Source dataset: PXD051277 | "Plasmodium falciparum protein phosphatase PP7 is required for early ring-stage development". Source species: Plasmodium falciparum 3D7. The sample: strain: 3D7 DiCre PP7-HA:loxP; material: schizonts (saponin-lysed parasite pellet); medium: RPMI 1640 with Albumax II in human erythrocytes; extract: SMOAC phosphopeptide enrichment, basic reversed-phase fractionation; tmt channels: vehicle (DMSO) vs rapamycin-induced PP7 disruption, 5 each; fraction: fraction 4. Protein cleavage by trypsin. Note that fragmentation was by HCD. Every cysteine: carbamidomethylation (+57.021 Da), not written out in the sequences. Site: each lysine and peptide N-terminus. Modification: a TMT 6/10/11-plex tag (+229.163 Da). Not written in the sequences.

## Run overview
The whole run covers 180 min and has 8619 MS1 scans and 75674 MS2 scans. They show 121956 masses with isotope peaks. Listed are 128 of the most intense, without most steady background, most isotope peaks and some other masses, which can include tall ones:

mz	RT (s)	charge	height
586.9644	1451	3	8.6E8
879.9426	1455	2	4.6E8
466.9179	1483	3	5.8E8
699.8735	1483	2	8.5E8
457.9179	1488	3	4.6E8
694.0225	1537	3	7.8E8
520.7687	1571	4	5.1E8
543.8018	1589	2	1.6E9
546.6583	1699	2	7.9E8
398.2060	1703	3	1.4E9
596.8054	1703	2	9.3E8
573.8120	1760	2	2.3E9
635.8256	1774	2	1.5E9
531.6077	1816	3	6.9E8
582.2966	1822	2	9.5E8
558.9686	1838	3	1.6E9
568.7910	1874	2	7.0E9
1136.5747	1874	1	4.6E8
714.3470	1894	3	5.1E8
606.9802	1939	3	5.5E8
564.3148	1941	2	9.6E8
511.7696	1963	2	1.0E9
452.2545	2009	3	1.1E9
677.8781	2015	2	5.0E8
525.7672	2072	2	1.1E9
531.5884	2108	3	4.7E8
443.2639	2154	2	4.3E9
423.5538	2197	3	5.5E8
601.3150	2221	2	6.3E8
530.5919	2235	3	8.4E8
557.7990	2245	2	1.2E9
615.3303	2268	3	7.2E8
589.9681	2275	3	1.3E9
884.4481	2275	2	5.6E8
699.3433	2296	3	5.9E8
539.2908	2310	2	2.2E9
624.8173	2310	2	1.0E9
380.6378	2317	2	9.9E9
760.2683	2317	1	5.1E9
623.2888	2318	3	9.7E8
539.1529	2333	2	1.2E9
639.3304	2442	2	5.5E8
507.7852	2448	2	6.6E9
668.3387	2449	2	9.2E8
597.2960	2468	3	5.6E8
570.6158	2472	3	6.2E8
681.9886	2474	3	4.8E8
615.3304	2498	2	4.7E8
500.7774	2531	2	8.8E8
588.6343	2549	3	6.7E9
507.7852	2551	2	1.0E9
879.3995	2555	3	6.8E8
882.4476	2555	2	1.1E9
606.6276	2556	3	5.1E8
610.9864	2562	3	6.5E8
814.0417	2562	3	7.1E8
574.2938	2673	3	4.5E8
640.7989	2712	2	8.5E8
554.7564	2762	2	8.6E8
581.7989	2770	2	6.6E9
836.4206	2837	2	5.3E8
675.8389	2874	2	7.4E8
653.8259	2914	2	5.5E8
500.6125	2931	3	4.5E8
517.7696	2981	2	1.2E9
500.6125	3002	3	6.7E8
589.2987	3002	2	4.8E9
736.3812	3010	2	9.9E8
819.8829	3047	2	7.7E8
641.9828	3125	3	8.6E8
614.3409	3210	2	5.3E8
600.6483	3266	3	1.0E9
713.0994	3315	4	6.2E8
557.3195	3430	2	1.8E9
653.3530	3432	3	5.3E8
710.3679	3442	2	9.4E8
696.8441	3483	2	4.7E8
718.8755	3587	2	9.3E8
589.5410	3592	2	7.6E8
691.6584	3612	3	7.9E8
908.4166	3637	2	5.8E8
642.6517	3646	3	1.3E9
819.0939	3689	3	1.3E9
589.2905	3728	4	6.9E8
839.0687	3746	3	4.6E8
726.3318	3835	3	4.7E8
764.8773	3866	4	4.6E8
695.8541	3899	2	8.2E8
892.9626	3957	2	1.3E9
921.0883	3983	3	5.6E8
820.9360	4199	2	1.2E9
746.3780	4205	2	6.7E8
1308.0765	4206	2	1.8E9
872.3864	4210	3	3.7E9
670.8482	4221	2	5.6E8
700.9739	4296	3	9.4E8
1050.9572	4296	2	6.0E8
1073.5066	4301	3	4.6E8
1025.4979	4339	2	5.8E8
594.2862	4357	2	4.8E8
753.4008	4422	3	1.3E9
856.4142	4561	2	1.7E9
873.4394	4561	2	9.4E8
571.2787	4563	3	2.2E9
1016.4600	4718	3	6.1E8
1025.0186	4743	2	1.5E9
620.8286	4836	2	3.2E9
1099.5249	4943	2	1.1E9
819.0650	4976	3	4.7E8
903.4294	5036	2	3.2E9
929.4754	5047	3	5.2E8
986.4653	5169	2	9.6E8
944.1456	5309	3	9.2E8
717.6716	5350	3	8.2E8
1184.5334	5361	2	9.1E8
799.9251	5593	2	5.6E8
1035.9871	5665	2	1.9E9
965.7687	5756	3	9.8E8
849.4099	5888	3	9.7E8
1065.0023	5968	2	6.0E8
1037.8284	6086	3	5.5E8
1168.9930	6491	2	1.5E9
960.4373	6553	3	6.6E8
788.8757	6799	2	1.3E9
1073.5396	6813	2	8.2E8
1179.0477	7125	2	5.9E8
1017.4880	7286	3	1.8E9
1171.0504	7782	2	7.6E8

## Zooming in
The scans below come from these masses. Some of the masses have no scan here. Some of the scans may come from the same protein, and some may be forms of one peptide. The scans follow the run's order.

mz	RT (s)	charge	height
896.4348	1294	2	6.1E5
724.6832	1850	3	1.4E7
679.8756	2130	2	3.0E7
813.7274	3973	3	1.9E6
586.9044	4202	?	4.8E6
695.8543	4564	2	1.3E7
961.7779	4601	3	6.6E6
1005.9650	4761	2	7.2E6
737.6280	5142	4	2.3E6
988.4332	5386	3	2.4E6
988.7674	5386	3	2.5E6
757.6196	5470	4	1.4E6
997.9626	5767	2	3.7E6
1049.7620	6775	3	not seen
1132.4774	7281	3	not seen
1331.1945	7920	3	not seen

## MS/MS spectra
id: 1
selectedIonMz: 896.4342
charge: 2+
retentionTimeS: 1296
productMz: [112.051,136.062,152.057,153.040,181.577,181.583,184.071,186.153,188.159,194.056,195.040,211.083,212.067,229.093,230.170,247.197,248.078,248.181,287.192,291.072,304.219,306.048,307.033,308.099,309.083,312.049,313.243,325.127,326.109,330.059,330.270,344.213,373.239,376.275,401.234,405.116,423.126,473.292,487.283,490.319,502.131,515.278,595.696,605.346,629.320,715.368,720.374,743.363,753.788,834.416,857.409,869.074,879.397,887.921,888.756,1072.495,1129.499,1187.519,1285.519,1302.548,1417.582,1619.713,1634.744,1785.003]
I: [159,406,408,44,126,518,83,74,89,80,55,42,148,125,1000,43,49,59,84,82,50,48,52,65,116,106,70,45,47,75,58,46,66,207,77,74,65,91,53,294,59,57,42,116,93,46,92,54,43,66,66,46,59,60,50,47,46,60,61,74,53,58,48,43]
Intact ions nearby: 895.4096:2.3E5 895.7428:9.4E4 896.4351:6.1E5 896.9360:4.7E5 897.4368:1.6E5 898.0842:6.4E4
Identified fragments:
- whole tag, 230.170
- y2, 490.319
- y1, 376.275
- y3, 605.346
- b4, 629.320
- y4, 720.374
- y2-NH3, 473.292
- b1, 287.192
- b2, 401.234
- b10, 1302.548
- a2, 373.239
- b6, 857.409
- y5, 834.416
- b10-NH3, 1285.519
- precursor-NH3^2+, 887.921
- b9, 1187.519
- b3, 515.278
- b5, 743.363
- a3, 487.283
- b8, 1072.495
- a5, 715.368
Candidate: GNNNNNTNDDNK (confidence 99%)

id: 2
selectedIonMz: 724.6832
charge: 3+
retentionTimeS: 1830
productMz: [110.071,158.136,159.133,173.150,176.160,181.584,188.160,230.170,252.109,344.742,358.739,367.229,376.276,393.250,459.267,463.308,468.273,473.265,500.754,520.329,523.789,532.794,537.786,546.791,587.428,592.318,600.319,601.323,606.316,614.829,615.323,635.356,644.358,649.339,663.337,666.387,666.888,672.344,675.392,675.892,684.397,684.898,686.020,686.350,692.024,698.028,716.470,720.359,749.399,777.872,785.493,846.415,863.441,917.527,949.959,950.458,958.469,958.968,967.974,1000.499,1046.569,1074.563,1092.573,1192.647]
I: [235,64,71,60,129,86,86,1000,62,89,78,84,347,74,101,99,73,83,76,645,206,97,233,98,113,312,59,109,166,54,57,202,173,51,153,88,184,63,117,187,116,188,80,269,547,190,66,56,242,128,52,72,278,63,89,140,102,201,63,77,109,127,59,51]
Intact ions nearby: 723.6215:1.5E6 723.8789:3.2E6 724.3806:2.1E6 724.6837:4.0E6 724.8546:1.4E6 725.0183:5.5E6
Identified fragments:
- whole tag, 230.170
- y3, 520.329
- precursor-H3PO4^3+, 692.024
- y1, 376.276
- y6, 863.441
- y5, 749.399
- imm. H, 110.071
- b5-H3PO4^2+, 537.786
- y4, 635.356
- b6-H3PO4^2+, 606.316
- b7-H3PO4^2+, 663.337
- b9-H3PO4^2+, 777.872
- b5-H3PO4, 1074.563
- b1, 587.428
- y2, 463.308
- b4-H3PO4^2+, 473.265
- b2^2+, 358.739
- y7, 1000.499
- y7^2+, 500.754
- b3-H3PO4^2+, 393.250
- y6-NH3, 846.415
- b2, 716.470
- internal HN, 252.109
- b8-H3PO4^2+, 720.359
- b3-H3PO4, 785.493
Candidate: KES[+79.9663]CEHNNDGSK (confidence 99%)

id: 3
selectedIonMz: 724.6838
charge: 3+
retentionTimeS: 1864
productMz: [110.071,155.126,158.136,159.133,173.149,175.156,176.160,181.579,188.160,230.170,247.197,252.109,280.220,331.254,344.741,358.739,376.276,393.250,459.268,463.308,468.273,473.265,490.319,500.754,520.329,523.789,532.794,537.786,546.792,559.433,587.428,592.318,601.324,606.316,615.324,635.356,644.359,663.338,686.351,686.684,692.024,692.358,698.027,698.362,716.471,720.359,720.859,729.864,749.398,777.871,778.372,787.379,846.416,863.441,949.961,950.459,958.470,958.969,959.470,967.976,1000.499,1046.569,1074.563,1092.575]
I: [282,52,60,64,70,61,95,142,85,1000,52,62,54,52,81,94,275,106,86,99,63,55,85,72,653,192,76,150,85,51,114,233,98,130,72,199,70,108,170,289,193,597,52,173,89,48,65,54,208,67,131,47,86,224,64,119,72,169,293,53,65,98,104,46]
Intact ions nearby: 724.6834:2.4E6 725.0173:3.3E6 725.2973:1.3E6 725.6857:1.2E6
The same precursor as scan 2. Shared peaks include scan 2's y1, y2, y3, y4, y5, y6, y7 and y7^2+.
Identified fragments:
- whole tag, 230.170
- y3, 520.329
- imm. H, 110.071
- y1, 376.276
- y6, 863.441
- y5, 749.398
- y4, 635.356
- precursor-H3PO4^3+, 692.024
- b5-H3PO4^2+, 537.786
- b6-H3PO4^2+, 606.316
- b1, 587.428
- b7-H3PO4^2+, 663.338
- b3-H3PO4^2+, 393.250
- b5-H3PO4, 1074.563
- y2, 463.308
- b2^2+, 358.739
- b2, 716.471
- y6-NH3, 846.416
- y7^2+, 500.754
- b9-H3PO4^2+, 777.871
- y7, 1000.499
- b8-H3PO4^2+ isotope, 720.859
- b4-H3PO4^2+, 473.265
- a1, 559.433
- b8-H3PO4^2+, 720.359
Candidate: KES[+79.9663]CEHNNDGSK (confidence 99%)

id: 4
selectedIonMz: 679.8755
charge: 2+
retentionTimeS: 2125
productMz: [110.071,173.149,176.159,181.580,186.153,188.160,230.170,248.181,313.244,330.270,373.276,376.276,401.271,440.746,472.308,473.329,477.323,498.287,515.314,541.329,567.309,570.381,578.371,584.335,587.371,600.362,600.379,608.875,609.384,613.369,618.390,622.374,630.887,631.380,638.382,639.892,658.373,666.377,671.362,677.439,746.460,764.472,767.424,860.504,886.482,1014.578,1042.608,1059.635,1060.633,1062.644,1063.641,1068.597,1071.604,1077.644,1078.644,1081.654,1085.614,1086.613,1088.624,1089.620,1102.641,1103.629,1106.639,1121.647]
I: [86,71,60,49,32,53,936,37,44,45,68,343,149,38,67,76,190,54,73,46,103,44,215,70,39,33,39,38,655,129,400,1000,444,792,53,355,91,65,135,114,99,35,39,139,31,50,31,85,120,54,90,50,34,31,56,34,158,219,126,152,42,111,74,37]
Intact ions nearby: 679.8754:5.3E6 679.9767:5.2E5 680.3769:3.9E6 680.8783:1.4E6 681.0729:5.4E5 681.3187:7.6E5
Identified fragments:
- whole tag, 230.170
- y1, 376.276
- precursor-NH3^2+, 671.362
- y2, 473.329
- y3, 587.371
- y6, 886.482
Candidate: NENANNPK (confidence 40%)

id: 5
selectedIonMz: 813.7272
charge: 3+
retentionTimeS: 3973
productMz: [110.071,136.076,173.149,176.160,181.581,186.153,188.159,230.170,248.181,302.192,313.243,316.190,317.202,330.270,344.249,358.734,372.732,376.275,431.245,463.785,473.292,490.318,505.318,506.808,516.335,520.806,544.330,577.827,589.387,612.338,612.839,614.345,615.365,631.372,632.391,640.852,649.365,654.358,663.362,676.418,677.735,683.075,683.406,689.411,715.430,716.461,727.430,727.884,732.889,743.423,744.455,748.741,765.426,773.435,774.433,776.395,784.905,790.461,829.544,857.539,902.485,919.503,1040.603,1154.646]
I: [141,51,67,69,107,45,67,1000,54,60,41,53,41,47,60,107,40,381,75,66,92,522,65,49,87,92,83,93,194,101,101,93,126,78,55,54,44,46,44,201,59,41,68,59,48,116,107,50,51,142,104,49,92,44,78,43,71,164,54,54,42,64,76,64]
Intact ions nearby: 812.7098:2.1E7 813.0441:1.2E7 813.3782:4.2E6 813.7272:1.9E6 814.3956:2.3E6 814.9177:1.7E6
Identified fragments:
- whole tag, 230.170
- y2, 490.318
- y1, 376.275
- y4, 676.418
- y3, 589.387
- y5, 790.461
- a5, 716.461
- b5-NH3, 727.430
- b5, 744.455
- b9-H3PO4^2+, 577.827
- b4-NH3, 614.345
- y2-NH3, 473.292
- b8-H3PO4^2+, 520.806
- b4, 631.372
- b8-H3PO4, 1040.603
- b7-H3PO4^2+, 463.785
- b9-H3PO4, 1154.646
- y6, 919.503
- b6, 857.539
- a6, 829.544
- b4^2+, 316.190
- y5-NH3, 773.435
- y6-NH3, 902.485
- b5^2+, 372.732
Candidate: RASSILS[+79.9663]NNS[+79.9663]TENSVNK (confidence 65%); or RASSILS[+79.9663]NNST[+79.9663]ENSVNK (confidence 30%)
The fragments leave the site open.

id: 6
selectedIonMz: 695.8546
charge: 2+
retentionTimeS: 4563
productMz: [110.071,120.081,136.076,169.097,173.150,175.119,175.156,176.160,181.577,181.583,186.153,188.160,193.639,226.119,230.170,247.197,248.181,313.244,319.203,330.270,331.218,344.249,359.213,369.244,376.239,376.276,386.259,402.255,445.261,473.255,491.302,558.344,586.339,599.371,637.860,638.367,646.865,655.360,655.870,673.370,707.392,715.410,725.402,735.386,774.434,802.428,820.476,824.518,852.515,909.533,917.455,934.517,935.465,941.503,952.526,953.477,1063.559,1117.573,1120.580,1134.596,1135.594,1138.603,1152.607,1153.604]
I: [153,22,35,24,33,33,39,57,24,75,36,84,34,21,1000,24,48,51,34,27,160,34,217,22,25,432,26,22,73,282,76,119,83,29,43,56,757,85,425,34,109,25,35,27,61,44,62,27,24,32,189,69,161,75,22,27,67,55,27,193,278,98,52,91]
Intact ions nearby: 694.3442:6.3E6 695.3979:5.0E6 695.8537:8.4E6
Identified fragments:
- whole tag, 230.170
- precursor-H3PO4^2+, 646.865
- y1, 376.276
- b2, 473.255
- b1, 359.213
- b6-H3PO4, 917.455
- a1, 331.218
- a3, 558.344
- y4-H3PO4, 707.392
- b4-H3PO4, 655.360
- b3, 586.339
- y2, 491.302
- a2, 445.261
- y6-H3PO4, 934.517
- y5-H3PO4, 820.476
- y3, 638.367
- b5-H3PO4, 802.428
- imm. F, 120.081
Candidate: ENIS[+79.9663]FDK (confidence 99%)

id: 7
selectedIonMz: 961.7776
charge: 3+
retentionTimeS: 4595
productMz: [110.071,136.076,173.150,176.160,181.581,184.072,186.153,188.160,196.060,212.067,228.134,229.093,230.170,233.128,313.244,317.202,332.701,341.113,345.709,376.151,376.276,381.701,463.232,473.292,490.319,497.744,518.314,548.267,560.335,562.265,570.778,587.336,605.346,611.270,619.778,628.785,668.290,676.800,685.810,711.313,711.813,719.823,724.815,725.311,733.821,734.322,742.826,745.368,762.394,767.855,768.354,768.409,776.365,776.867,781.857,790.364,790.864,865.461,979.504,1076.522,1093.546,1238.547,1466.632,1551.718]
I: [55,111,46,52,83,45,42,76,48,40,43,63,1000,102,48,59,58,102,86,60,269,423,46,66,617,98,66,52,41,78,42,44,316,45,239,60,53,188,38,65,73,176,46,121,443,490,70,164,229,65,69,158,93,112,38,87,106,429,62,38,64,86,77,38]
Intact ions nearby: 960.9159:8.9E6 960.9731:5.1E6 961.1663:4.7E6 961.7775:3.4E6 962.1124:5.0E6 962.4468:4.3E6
Identified fragments:
- whole tag, 230.170
- y2, 490.319
- b11-H3PO4^2+ isotope, 734.322
- b11-H3PO4^2+, 733.821
- y5, 865.461
- b5^2+, 381.701
- y3, 605.346
- y1, 376.276
- b9-H3PO4^2+, 619.778
- b5, 762.394
- b10-H3PO4^2+, 676.800
- b5-NH3, 745.368
- y4, 768.409
- imm. Y, 136.076
- b12-H3PO4^2+ isotope, 790.864
- b7-H3PO4^2+, 497.744
- b12-H3PO4^2+, 790.364
- b9-H3PO4, 1238.547
- b8-H3PO4^2+, 562.265
- b11-H3PO4, 1466.632
- y2-NH3, 473.292
- y7, 1093.546
- internal NN, 229.093
- y6, 979.504
- internal PYD, 376.151
- b1, 317.202
- b6^2+, 463.232
- y3-H2O, 587.336
- internal NL, 228.134
- b3, 560.335
- y7-NH3, 1076.522
Candidate: SSRSDYS[+79.9663]EDNNLLNNPYDNK (confidence 99%)

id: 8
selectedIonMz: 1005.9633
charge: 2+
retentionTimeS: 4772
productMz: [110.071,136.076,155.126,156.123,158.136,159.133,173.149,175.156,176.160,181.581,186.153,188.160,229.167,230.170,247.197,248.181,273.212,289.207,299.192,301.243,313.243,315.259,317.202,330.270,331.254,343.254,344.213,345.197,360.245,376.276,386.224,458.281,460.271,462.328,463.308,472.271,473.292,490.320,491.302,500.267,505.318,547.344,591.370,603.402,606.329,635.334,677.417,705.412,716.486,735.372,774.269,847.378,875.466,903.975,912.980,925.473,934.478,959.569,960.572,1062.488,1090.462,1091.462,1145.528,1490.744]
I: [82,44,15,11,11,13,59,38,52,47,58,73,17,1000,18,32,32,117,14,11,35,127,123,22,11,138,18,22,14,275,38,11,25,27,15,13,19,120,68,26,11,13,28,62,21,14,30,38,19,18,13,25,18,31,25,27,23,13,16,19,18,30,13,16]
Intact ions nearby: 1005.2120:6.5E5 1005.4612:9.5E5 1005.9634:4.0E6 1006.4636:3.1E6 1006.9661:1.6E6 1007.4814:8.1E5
Identified fragments:
- whole tag, 230.170
- y1, 376.276
- b1, 343.254
- a1, 315.259
- b2, 490.320
- y2, 491.302
- b4, 705.412
- a4, 677.417
- b3, 591.370
- a2, 462.328
- y3, 606.329
- y2-H2O, 473.292
- y4, 735.372
Candidate: IFTNM[+15.9949]S[+79.9663]QEEDDK (confidence 99%)

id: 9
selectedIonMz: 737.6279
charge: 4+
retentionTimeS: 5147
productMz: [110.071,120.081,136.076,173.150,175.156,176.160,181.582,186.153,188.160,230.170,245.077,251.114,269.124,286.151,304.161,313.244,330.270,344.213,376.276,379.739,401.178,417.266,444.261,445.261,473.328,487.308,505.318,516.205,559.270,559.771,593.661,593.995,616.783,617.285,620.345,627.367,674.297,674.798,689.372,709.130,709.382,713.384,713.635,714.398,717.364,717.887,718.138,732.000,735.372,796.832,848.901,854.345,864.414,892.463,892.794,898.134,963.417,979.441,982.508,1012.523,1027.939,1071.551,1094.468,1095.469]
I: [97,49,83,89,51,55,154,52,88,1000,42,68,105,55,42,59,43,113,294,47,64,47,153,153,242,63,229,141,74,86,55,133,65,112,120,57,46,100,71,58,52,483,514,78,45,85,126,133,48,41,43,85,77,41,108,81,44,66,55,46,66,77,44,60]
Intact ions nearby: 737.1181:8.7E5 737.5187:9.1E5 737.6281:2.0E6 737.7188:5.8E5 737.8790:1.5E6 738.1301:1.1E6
Identified fragments:
- whole tag, 230.170
- y1, 376.276
- y2, 473.328
- b2, 445.261
- y5^2+, 444.261
- b1, 344.213
- b5-H3PO4, 714.398
- b8-H3PO4, 1071.551
- b4-H3PO4, 627.367
- y10^3+, 593.661
- imm. F, 120.081
- a2, 417.266
- y4^2+, 379.739
Candidate: NTLS[+79.9663]SIEDEEKFEEREPK (confidence 70%); or NTLSS[+79.9663]IEDEEKFEEREPK (confidence 25%)
The fragments leave the site open.

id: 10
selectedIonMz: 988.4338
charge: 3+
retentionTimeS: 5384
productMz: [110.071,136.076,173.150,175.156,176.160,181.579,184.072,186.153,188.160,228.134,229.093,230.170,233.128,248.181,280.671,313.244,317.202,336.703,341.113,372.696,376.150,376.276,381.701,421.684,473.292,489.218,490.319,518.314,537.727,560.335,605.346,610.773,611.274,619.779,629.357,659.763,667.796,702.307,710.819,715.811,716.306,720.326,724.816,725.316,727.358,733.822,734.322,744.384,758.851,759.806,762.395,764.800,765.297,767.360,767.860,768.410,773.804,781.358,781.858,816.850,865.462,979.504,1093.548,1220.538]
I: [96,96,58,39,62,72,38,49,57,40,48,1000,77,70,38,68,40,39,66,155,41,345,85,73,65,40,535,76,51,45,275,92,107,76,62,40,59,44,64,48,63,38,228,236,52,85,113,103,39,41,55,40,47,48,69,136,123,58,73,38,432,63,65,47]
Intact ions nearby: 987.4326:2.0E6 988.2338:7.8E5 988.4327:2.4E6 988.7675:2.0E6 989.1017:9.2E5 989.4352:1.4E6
Relative to scan 7, the neutral mass is about 79.97 Da heavier. The peaks in common include that scan's b3, y1, y2, y3, y4, y5, y6 and y7. Moved by the same mass, divided by the ion's charge: scan 7's b5^2+ to 421.684.
Identified fragments:
- whole tag, 230.170
- y2, 490.319
- y5, 865.462
- y1, 376.276
- y3, 605.346
- b5-H3PO4^2+, 372.696
- y4, 768.410
- b11-H3PO4^2+, 773.804
- b5-H3PO4, 744.384
- imm. Y, 136.076
- b5^2+, 421.684
- y7, 1093.548
- y2-NH3, 473.292
- y6, 979.504
- b4-H3PO4, 629.357
- b7-H3PO4^2+, 537.727
- internal NN, 229.093
- b3, 560.335
- internal PYD, 376.150
- b9-H3PO4^2+, 659.763
- b1, 317.202
- internal NL, 228.134
- b3^2+, 280.671
Candidate: SSRS[+79.9663]DYS[+79.9663]EDNNLLNNPYDNK (confidence 65%); or SSRS[+79.9663]DY[+79.9663]SEDNNLLNNPYDNK (confidence 20%); or SSRSDY[+79.9663]S[+79.9663]EDNNLLNNPYDNK (confidence 10%)
The fragments leave the site open.

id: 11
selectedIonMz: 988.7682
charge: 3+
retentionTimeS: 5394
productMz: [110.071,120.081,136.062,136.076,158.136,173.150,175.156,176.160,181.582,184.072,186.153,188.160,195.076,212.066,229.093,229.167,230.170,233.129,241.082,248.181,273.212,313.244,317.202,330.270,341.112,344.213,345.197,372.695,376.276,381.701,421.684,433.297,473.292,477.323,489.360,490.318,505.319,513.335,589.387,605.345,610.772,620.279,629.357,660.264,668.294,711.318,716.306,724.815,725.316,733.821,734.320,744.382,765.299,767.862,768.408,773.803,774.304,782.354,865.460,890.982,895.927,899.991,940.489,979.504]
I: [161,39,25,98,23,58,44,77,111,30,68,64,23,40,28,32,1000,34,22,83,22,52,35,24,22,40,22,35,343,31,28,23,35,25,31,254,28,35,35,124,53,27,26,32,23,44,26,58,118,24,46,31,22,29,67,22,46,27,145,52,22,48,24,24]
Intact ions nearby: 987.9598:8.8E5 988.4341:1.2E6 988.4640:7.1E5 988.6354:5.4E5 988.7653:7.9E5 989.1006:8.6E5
Identified fragments:
- whole tag, 230.170
- y1, 376.276
- y2, 490.318
- y5, 865.460
- y3, 605.345
- imm. Y, 136.076
- y4, 768.408
- b11-H3PO4^2+ isotope, 774.304
- b1, 317.202
- b5-H3PO4^2+, 372.695
- y2-NH3, 473.292
- b5-H3PO4, 744.382
- b5^2+, 421.684
- b4-H3PO4, 629.357
- y6, 979.504
- b11-H3PO4^2+, 773.803
Candidate: SS[+79.9663]RSDY[+79.9663]SEDNNLLNNPYDNK picked at isotope +1 (confidence 25%); or SSRS[+79.9663]DY[+79.9663]SEDNNLLNNPYDNK picked at isotope +1 (confidence 25%); or SSRS[+79.9663]DYS[+79.9663]EDNNLLNNPYDNK picked at isotope +1 (confidence 20%); or SS[+79.9663]RSDYS[+79.9663]EDNNLLNNPYDNK picked at isotope +1 (confidence 20%)
The fragments leave the site open.

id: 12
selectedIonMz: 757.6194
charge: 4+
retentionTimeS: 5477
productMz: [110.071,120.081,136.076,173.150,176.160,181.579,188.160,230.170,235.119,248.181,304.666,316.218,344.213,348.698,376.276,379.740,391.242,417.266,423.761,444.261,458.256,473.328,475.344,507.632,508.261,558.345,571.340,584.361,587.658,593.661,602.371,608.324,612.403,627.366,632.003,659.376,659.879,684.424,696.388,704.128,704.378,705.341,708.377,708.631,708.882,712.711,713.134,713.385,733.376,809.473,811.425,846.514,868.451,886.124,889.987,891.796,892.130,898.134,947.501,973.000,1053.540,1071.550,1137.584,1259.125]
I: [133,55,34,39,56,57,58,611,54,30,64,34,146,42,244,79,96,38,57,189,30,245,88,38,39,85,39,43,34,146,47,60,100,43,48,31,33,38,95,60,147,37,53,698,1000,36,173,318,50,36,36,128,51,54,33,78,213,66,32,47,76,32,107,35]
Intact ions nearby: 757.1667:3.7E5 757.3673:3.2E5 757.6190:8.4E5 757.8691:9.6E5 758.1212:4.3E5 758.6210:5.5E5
Identified fragments:
- whole tag, 230.170
- y2, 473.328
- y1, 376.276
- y5^2+, 444.261
- b1, 344.213
- y10^3+, 593.661
- b3, 558.345
- y4^2+, 379.740
- imm. F, 120.081
- y11^3+, 632.003
- y3, 602.371
- b4-H3PO4, 627.366
- y3-H2O, 584.361
- y8^3+, 507.632
- a2, 417.266
- y13^3+, 712.711
- a1, 316.218
- y10^2+, 889.987
- y11^2+, 947.501
Candidate: NTLS[+79.9663]S[+79.9663]IEDEEKFEEREPK (confidence 95%)

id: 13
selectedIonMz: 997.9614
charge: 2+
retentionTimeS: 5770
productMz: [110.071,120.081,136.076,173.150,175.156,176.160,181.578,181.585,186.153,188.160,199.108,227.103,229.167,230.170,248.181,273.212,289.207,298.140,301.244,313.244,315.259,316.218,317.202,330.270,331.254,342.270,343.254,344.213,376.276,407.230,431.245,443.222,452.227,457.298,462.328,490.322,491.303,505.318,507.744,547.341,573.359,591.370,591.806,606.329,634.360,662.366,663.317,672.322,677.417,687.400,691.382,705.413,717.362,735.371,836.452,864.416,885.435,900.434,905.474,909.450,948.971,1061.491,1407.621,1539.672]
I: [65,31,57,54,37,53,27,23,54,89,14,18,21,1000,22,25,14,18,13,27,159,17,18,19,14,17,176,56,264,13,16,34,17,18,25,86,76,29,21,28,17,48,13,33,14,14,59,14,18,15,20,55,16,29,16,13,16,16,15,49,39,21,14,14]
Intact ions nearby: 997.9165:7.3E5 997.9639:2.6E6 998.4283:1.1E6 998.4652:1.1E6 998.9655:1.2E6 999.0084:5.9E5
Against scan 8, the neutral mass is about 16.00 Da lighter. The peaks in common include that scan's b1, b2, b3, b4, y1, y2, y3 and y4.
Identified fragments:
- whole tag, 230.170
- y1, 376.276
- b1, 343.254
- a1, 315.259
- b2, 490.322
- y2, 491.303
- b4, 705.413
- b3, 591.370
- precursor-H3PO4^2+, 948.971
- y3, 606.329
- imm. F, 120.081
- y4, 735.371
- a2, 462.328
- y7-H3PO4, 1061.491
- a4, 677.417
- b3-H2O, 573.359
- y4-H2O, 717.362
- b5, 836.452
- b6-H3PO4, 905.474
- b4-H2O, 687.400
- y10-H3PO4, 1407.621
- y5, 864.416
Candidate: IFTNMS[+79.9663]QEEDDK (confidence 99%)

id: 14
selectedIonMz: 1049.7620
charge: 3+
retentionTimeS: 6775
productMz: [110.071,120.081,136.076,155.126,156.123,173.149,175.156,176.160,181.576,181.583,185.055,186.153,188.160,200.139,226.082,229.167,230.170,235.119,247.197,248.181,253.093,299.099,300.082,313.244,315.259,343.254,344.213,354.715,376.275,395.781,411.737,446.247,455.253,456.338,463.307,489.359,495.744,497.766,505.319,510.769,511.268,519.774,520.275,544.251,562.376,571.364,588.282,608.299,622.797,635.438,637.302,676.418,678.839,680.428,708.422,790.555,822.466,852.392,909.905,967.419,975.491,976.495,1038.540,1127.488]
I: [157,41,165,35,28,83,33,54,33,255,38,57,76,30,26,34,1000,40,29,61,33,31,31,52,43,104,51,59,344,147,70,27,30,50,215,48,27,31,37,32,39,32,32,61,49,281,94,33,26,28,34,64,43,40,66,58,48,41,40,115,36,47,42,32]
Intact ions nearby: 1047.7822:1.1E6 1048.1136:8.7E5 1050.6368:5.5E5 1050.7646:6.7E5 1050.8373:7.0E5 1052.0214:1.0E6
Identified fragments:
- whole tag, 230.170
- y1, 376.275
- b3, 571.364
- y2, 463.307
- imm. Y, 136.076
- imm. H, 110.071
- b1, 343.254
- b5^2+, 411.737
- b4, 708.422
- y4, 676.418
- b4^2+, 354.715
- b2, 456.338
- y3, 562.376
- b5, 822.466
- a1, 315.259
- b7, 1038.540
- imm. F, 120.081
- a4, 680.428
- b7-H2O^2+ isotope, 511.268
- y7-H3PO4, 975.491
- b7^2+ isotope, 520.275
- b7^2+, 519.774
- b7-H2O^2+, 510.769
- b6^2+, 455.253
- b6-H2O^2+, 446.247
Candidate: LIDHNSEYNS[+79.9663]DYS[+79.9663]FDS[+79.9663]DNVSK (confidence 20%); or LIDHNSEYNSDY[+79.9663]S[+79.9663]FDS[+79.9663]DNVSK (confidence 15%); or LIDHNSEYNS[+79.9663]DY[+79.9663]SFDS[+79.9663]DNVSK (confidence 15%); or LIDHNSEY[+79.9663]NSDY[+79.9663]SFDS[+79.9663]DNVSK (confidence 10%)
The fragments leave the site open.

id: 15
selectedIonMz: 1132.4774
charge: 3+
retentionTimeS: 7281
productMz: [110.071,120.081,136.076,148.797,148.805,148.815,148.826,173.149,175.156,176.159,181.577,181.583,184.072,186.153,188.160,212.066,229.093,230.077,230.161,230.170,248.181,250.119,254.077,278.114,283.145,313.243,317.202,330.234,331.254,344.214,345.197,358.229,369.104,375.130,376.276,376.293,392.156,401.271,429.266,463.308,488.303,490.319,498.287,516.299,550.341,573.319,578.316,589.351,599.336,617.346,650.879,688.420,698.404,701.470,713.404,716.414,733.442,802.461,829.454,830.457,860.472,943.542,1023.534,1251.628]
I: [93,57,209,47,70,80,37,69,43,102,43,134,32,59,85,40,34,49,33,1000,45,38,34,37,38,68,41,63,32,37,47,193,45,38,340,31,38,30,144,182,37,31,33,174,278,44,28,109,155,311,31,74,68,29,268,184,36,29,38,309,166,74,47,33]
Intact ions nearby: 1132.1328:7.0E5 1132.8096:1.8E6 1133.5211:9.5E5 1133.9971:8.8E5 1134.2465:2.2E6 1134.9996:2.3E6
Identified fragments:
- whole tag, 230.170
- y1, 376.276
- b4, 617.346
- b6, 830.457
- y3, 550.341
- y4, 713.404
- imm. Y, 136.076
- b1, 358.229
- b5, 716.414
- y2, 463.308
- b3, 516.299
- y5, 860.472
- b4-H2O, 599.336
- b2, 429.266
- a4, 589.351
- b7, 943.542
- a5, 688.420
- b5-H2O, 698.404
- a1, 330.234
- imm. F, 120.081
- internal DN, 230.077
- y6, 1023.534
- internal YN-CO, 250.119
- internal YNN, 392.156
- internal YN, 278.114
- a3, 488.303
- internal NN, 229.093
- y8, 1251.628
- b3-H2O, 498.287
- a2, 401.271
- a6, 802.461
Candidate: QASTVNIS[+79.9663]S[+79.9663]DDNDDEYNNYFYSSK picked at isotope +1 (confidence 60%); or QASTVNIS[+79.9663]SDDNDDEY[+79.9663]NNYFYSSK picked at isotope +1 (confidence 15%); or QASTVNISS[+79.9663]DDNDDEY[+79.9663]NNYFYSSK picked at isotope +1 (confidence 15%)
The fragments leave the site open.

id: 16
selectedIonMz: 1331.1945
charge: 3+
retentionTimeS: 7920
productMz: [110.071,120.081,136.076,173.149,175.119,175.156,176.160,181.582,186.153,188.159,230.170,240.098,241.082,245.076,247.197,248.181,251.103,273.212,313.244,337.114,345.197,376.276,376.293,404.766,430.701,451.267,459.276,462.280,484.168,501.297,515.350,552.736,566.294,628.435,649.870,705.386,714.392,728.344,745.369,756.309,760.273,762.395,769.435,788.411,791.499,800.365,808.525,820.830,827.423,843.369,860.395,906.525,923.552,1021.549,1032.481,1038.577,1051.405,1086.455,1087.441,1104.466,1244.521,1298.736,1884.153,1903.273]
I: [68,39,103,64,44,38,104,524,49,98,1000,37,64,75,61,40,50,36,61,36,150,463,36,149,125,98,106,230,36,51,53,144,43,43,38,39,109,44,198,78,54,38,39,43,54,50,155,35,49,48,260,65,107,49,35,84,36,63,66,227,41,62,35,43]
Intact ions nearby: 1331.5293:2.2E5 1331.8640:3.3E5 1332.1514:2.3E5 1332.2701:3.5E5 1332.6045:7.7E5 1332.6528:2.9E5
Identified fragments:
- whole tag, 230.170
- y1, 376.276
- b5, 860.395
- y5^2+, 462.280
- b7, 1104.466
- b4, 745.369
- y4, 808.525
- b1, 345.197
- y4^2+, 404.766
- b7^2+, 552.736
- b5^2+, 430.701
- y9^2+, 714.392
- y5, 923.552
- imm. Y, 136.076
- y6, 1038.577
- internal ED, 245.076
- b7-NH3, 1087.441
- y5-NH3, 906.525
- b7-H2O, 1086.455
- y8, 1298.736
- y4-NH3, 791.499
- y2-NH3, 515.350
- b2, 501.297
- y11-H2O^2+, 827.423
- y6-NH3, 1021.549
- b5-NH3, 843.369
- b4-NH3, 728.344
- y3-NH3, 628.435
- b9-H3PO4, 1244.521
- y9-H2O^2+, 705.386
- imm. F, 120.081
- y8^2+, 649.870
Candidate: DREDDEDAS[+79.9663]S[+79.9663]T[+79.9663]DEEQEEDEFLDDYIRK (confidence 80%)

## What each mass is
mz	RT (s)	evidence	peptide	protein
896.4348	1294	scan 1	GNNNNNTNDDNK	Uncharacterized protein (Q8IKL0)
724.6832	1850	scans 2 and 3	KES[+79.9663]CEHNNDGSK	Uncharacterized protein (Q8IKL0)
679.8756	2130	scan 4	NENANNPK (only a guess)	Uncharacterized protein (Q8IKL0), if the peptide is right
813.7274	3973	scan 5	RASSILS[+79.9663]NNS[+79.9663]TENSVNK (site uncertain)	Uncharacterized protein (Q8IKL0)
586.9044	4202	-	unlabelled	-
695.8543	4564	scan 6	ENIS[+79.9663]FDK	Uncharacterized protein (Q8IKL0)
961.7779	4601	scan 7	SSRSDYS[+79.9663]EDNNLLNNPYDNK	Uncharacterized protein (Q8IKL0)
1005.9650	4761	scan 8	IFTNM[+15.9949]S[+79.9663]QEEDDK	Uncharacterized protein (Q8IKL0)
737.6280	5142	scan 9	NTLS[+79.9663]SIEDEEKFEEREPK (site uncertain)	Uncharacterized protein (Q8IKL0)
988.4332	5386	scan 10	SSRS[+79.9663]DYS[+79.9663]EDNNLLNNPYDNK (site uncertain)	Uncharacterized protein (Q8IKL0)
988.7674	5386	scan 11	SS[+79.9663]RSDY[+79.9663]SEDNNLLNNPYDNK picked at isotope +1 (site uncertain)	Uncharacterized protein (Q8IKL0)
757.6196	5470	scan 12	NTLS[+79.9663]S[+79.9663]IEDEEKFEEREPK	Uncharacterized protein (Q8IKL0)
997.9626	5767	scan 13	IFTNMS[+79.9663]QEEDDK	Uncharacterized protein (Q8IKL0)
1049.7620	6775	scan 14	LIDHNSEYNS[+79.9663]DYS[+79.9663]FDS[+79.9663]DNVSK (only a guess)	Uncharacterized protein (Q8IKL0), if the peptide is right
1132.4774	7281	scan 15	QASTVNIS[+79.9663]S[+79.9663]DDNDDEYNNYFYSSK picked at isotope +1 (site uncertain)	Uncharacterized protein (Q8IKL0)
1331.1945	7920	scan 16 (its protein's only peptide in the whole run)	DREDDEDAS[+79.9663]S[+79.9663]T[+79.9663]DEEQEEDEFLDDYIRK (uncertain)	Large ribosomal subunit nuclear export factor, putative (Q8IKQ3), if the peptide is right (rests on one peptide)

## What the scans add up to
- Scans 1, 2, 3, 5, 6, 7, 8, 9, 10, 11, 12, 13 and 15: 8 peptides of Uncharacterized protein (PF3D7_1462400, Q8IKL0). These scans cover residues 278-289, 480-515, 569-588, 610-616, 2879-2890, 2925-2942 and 2953-2969 of its 3322 residues. Scans 4 and 14 may belong here too.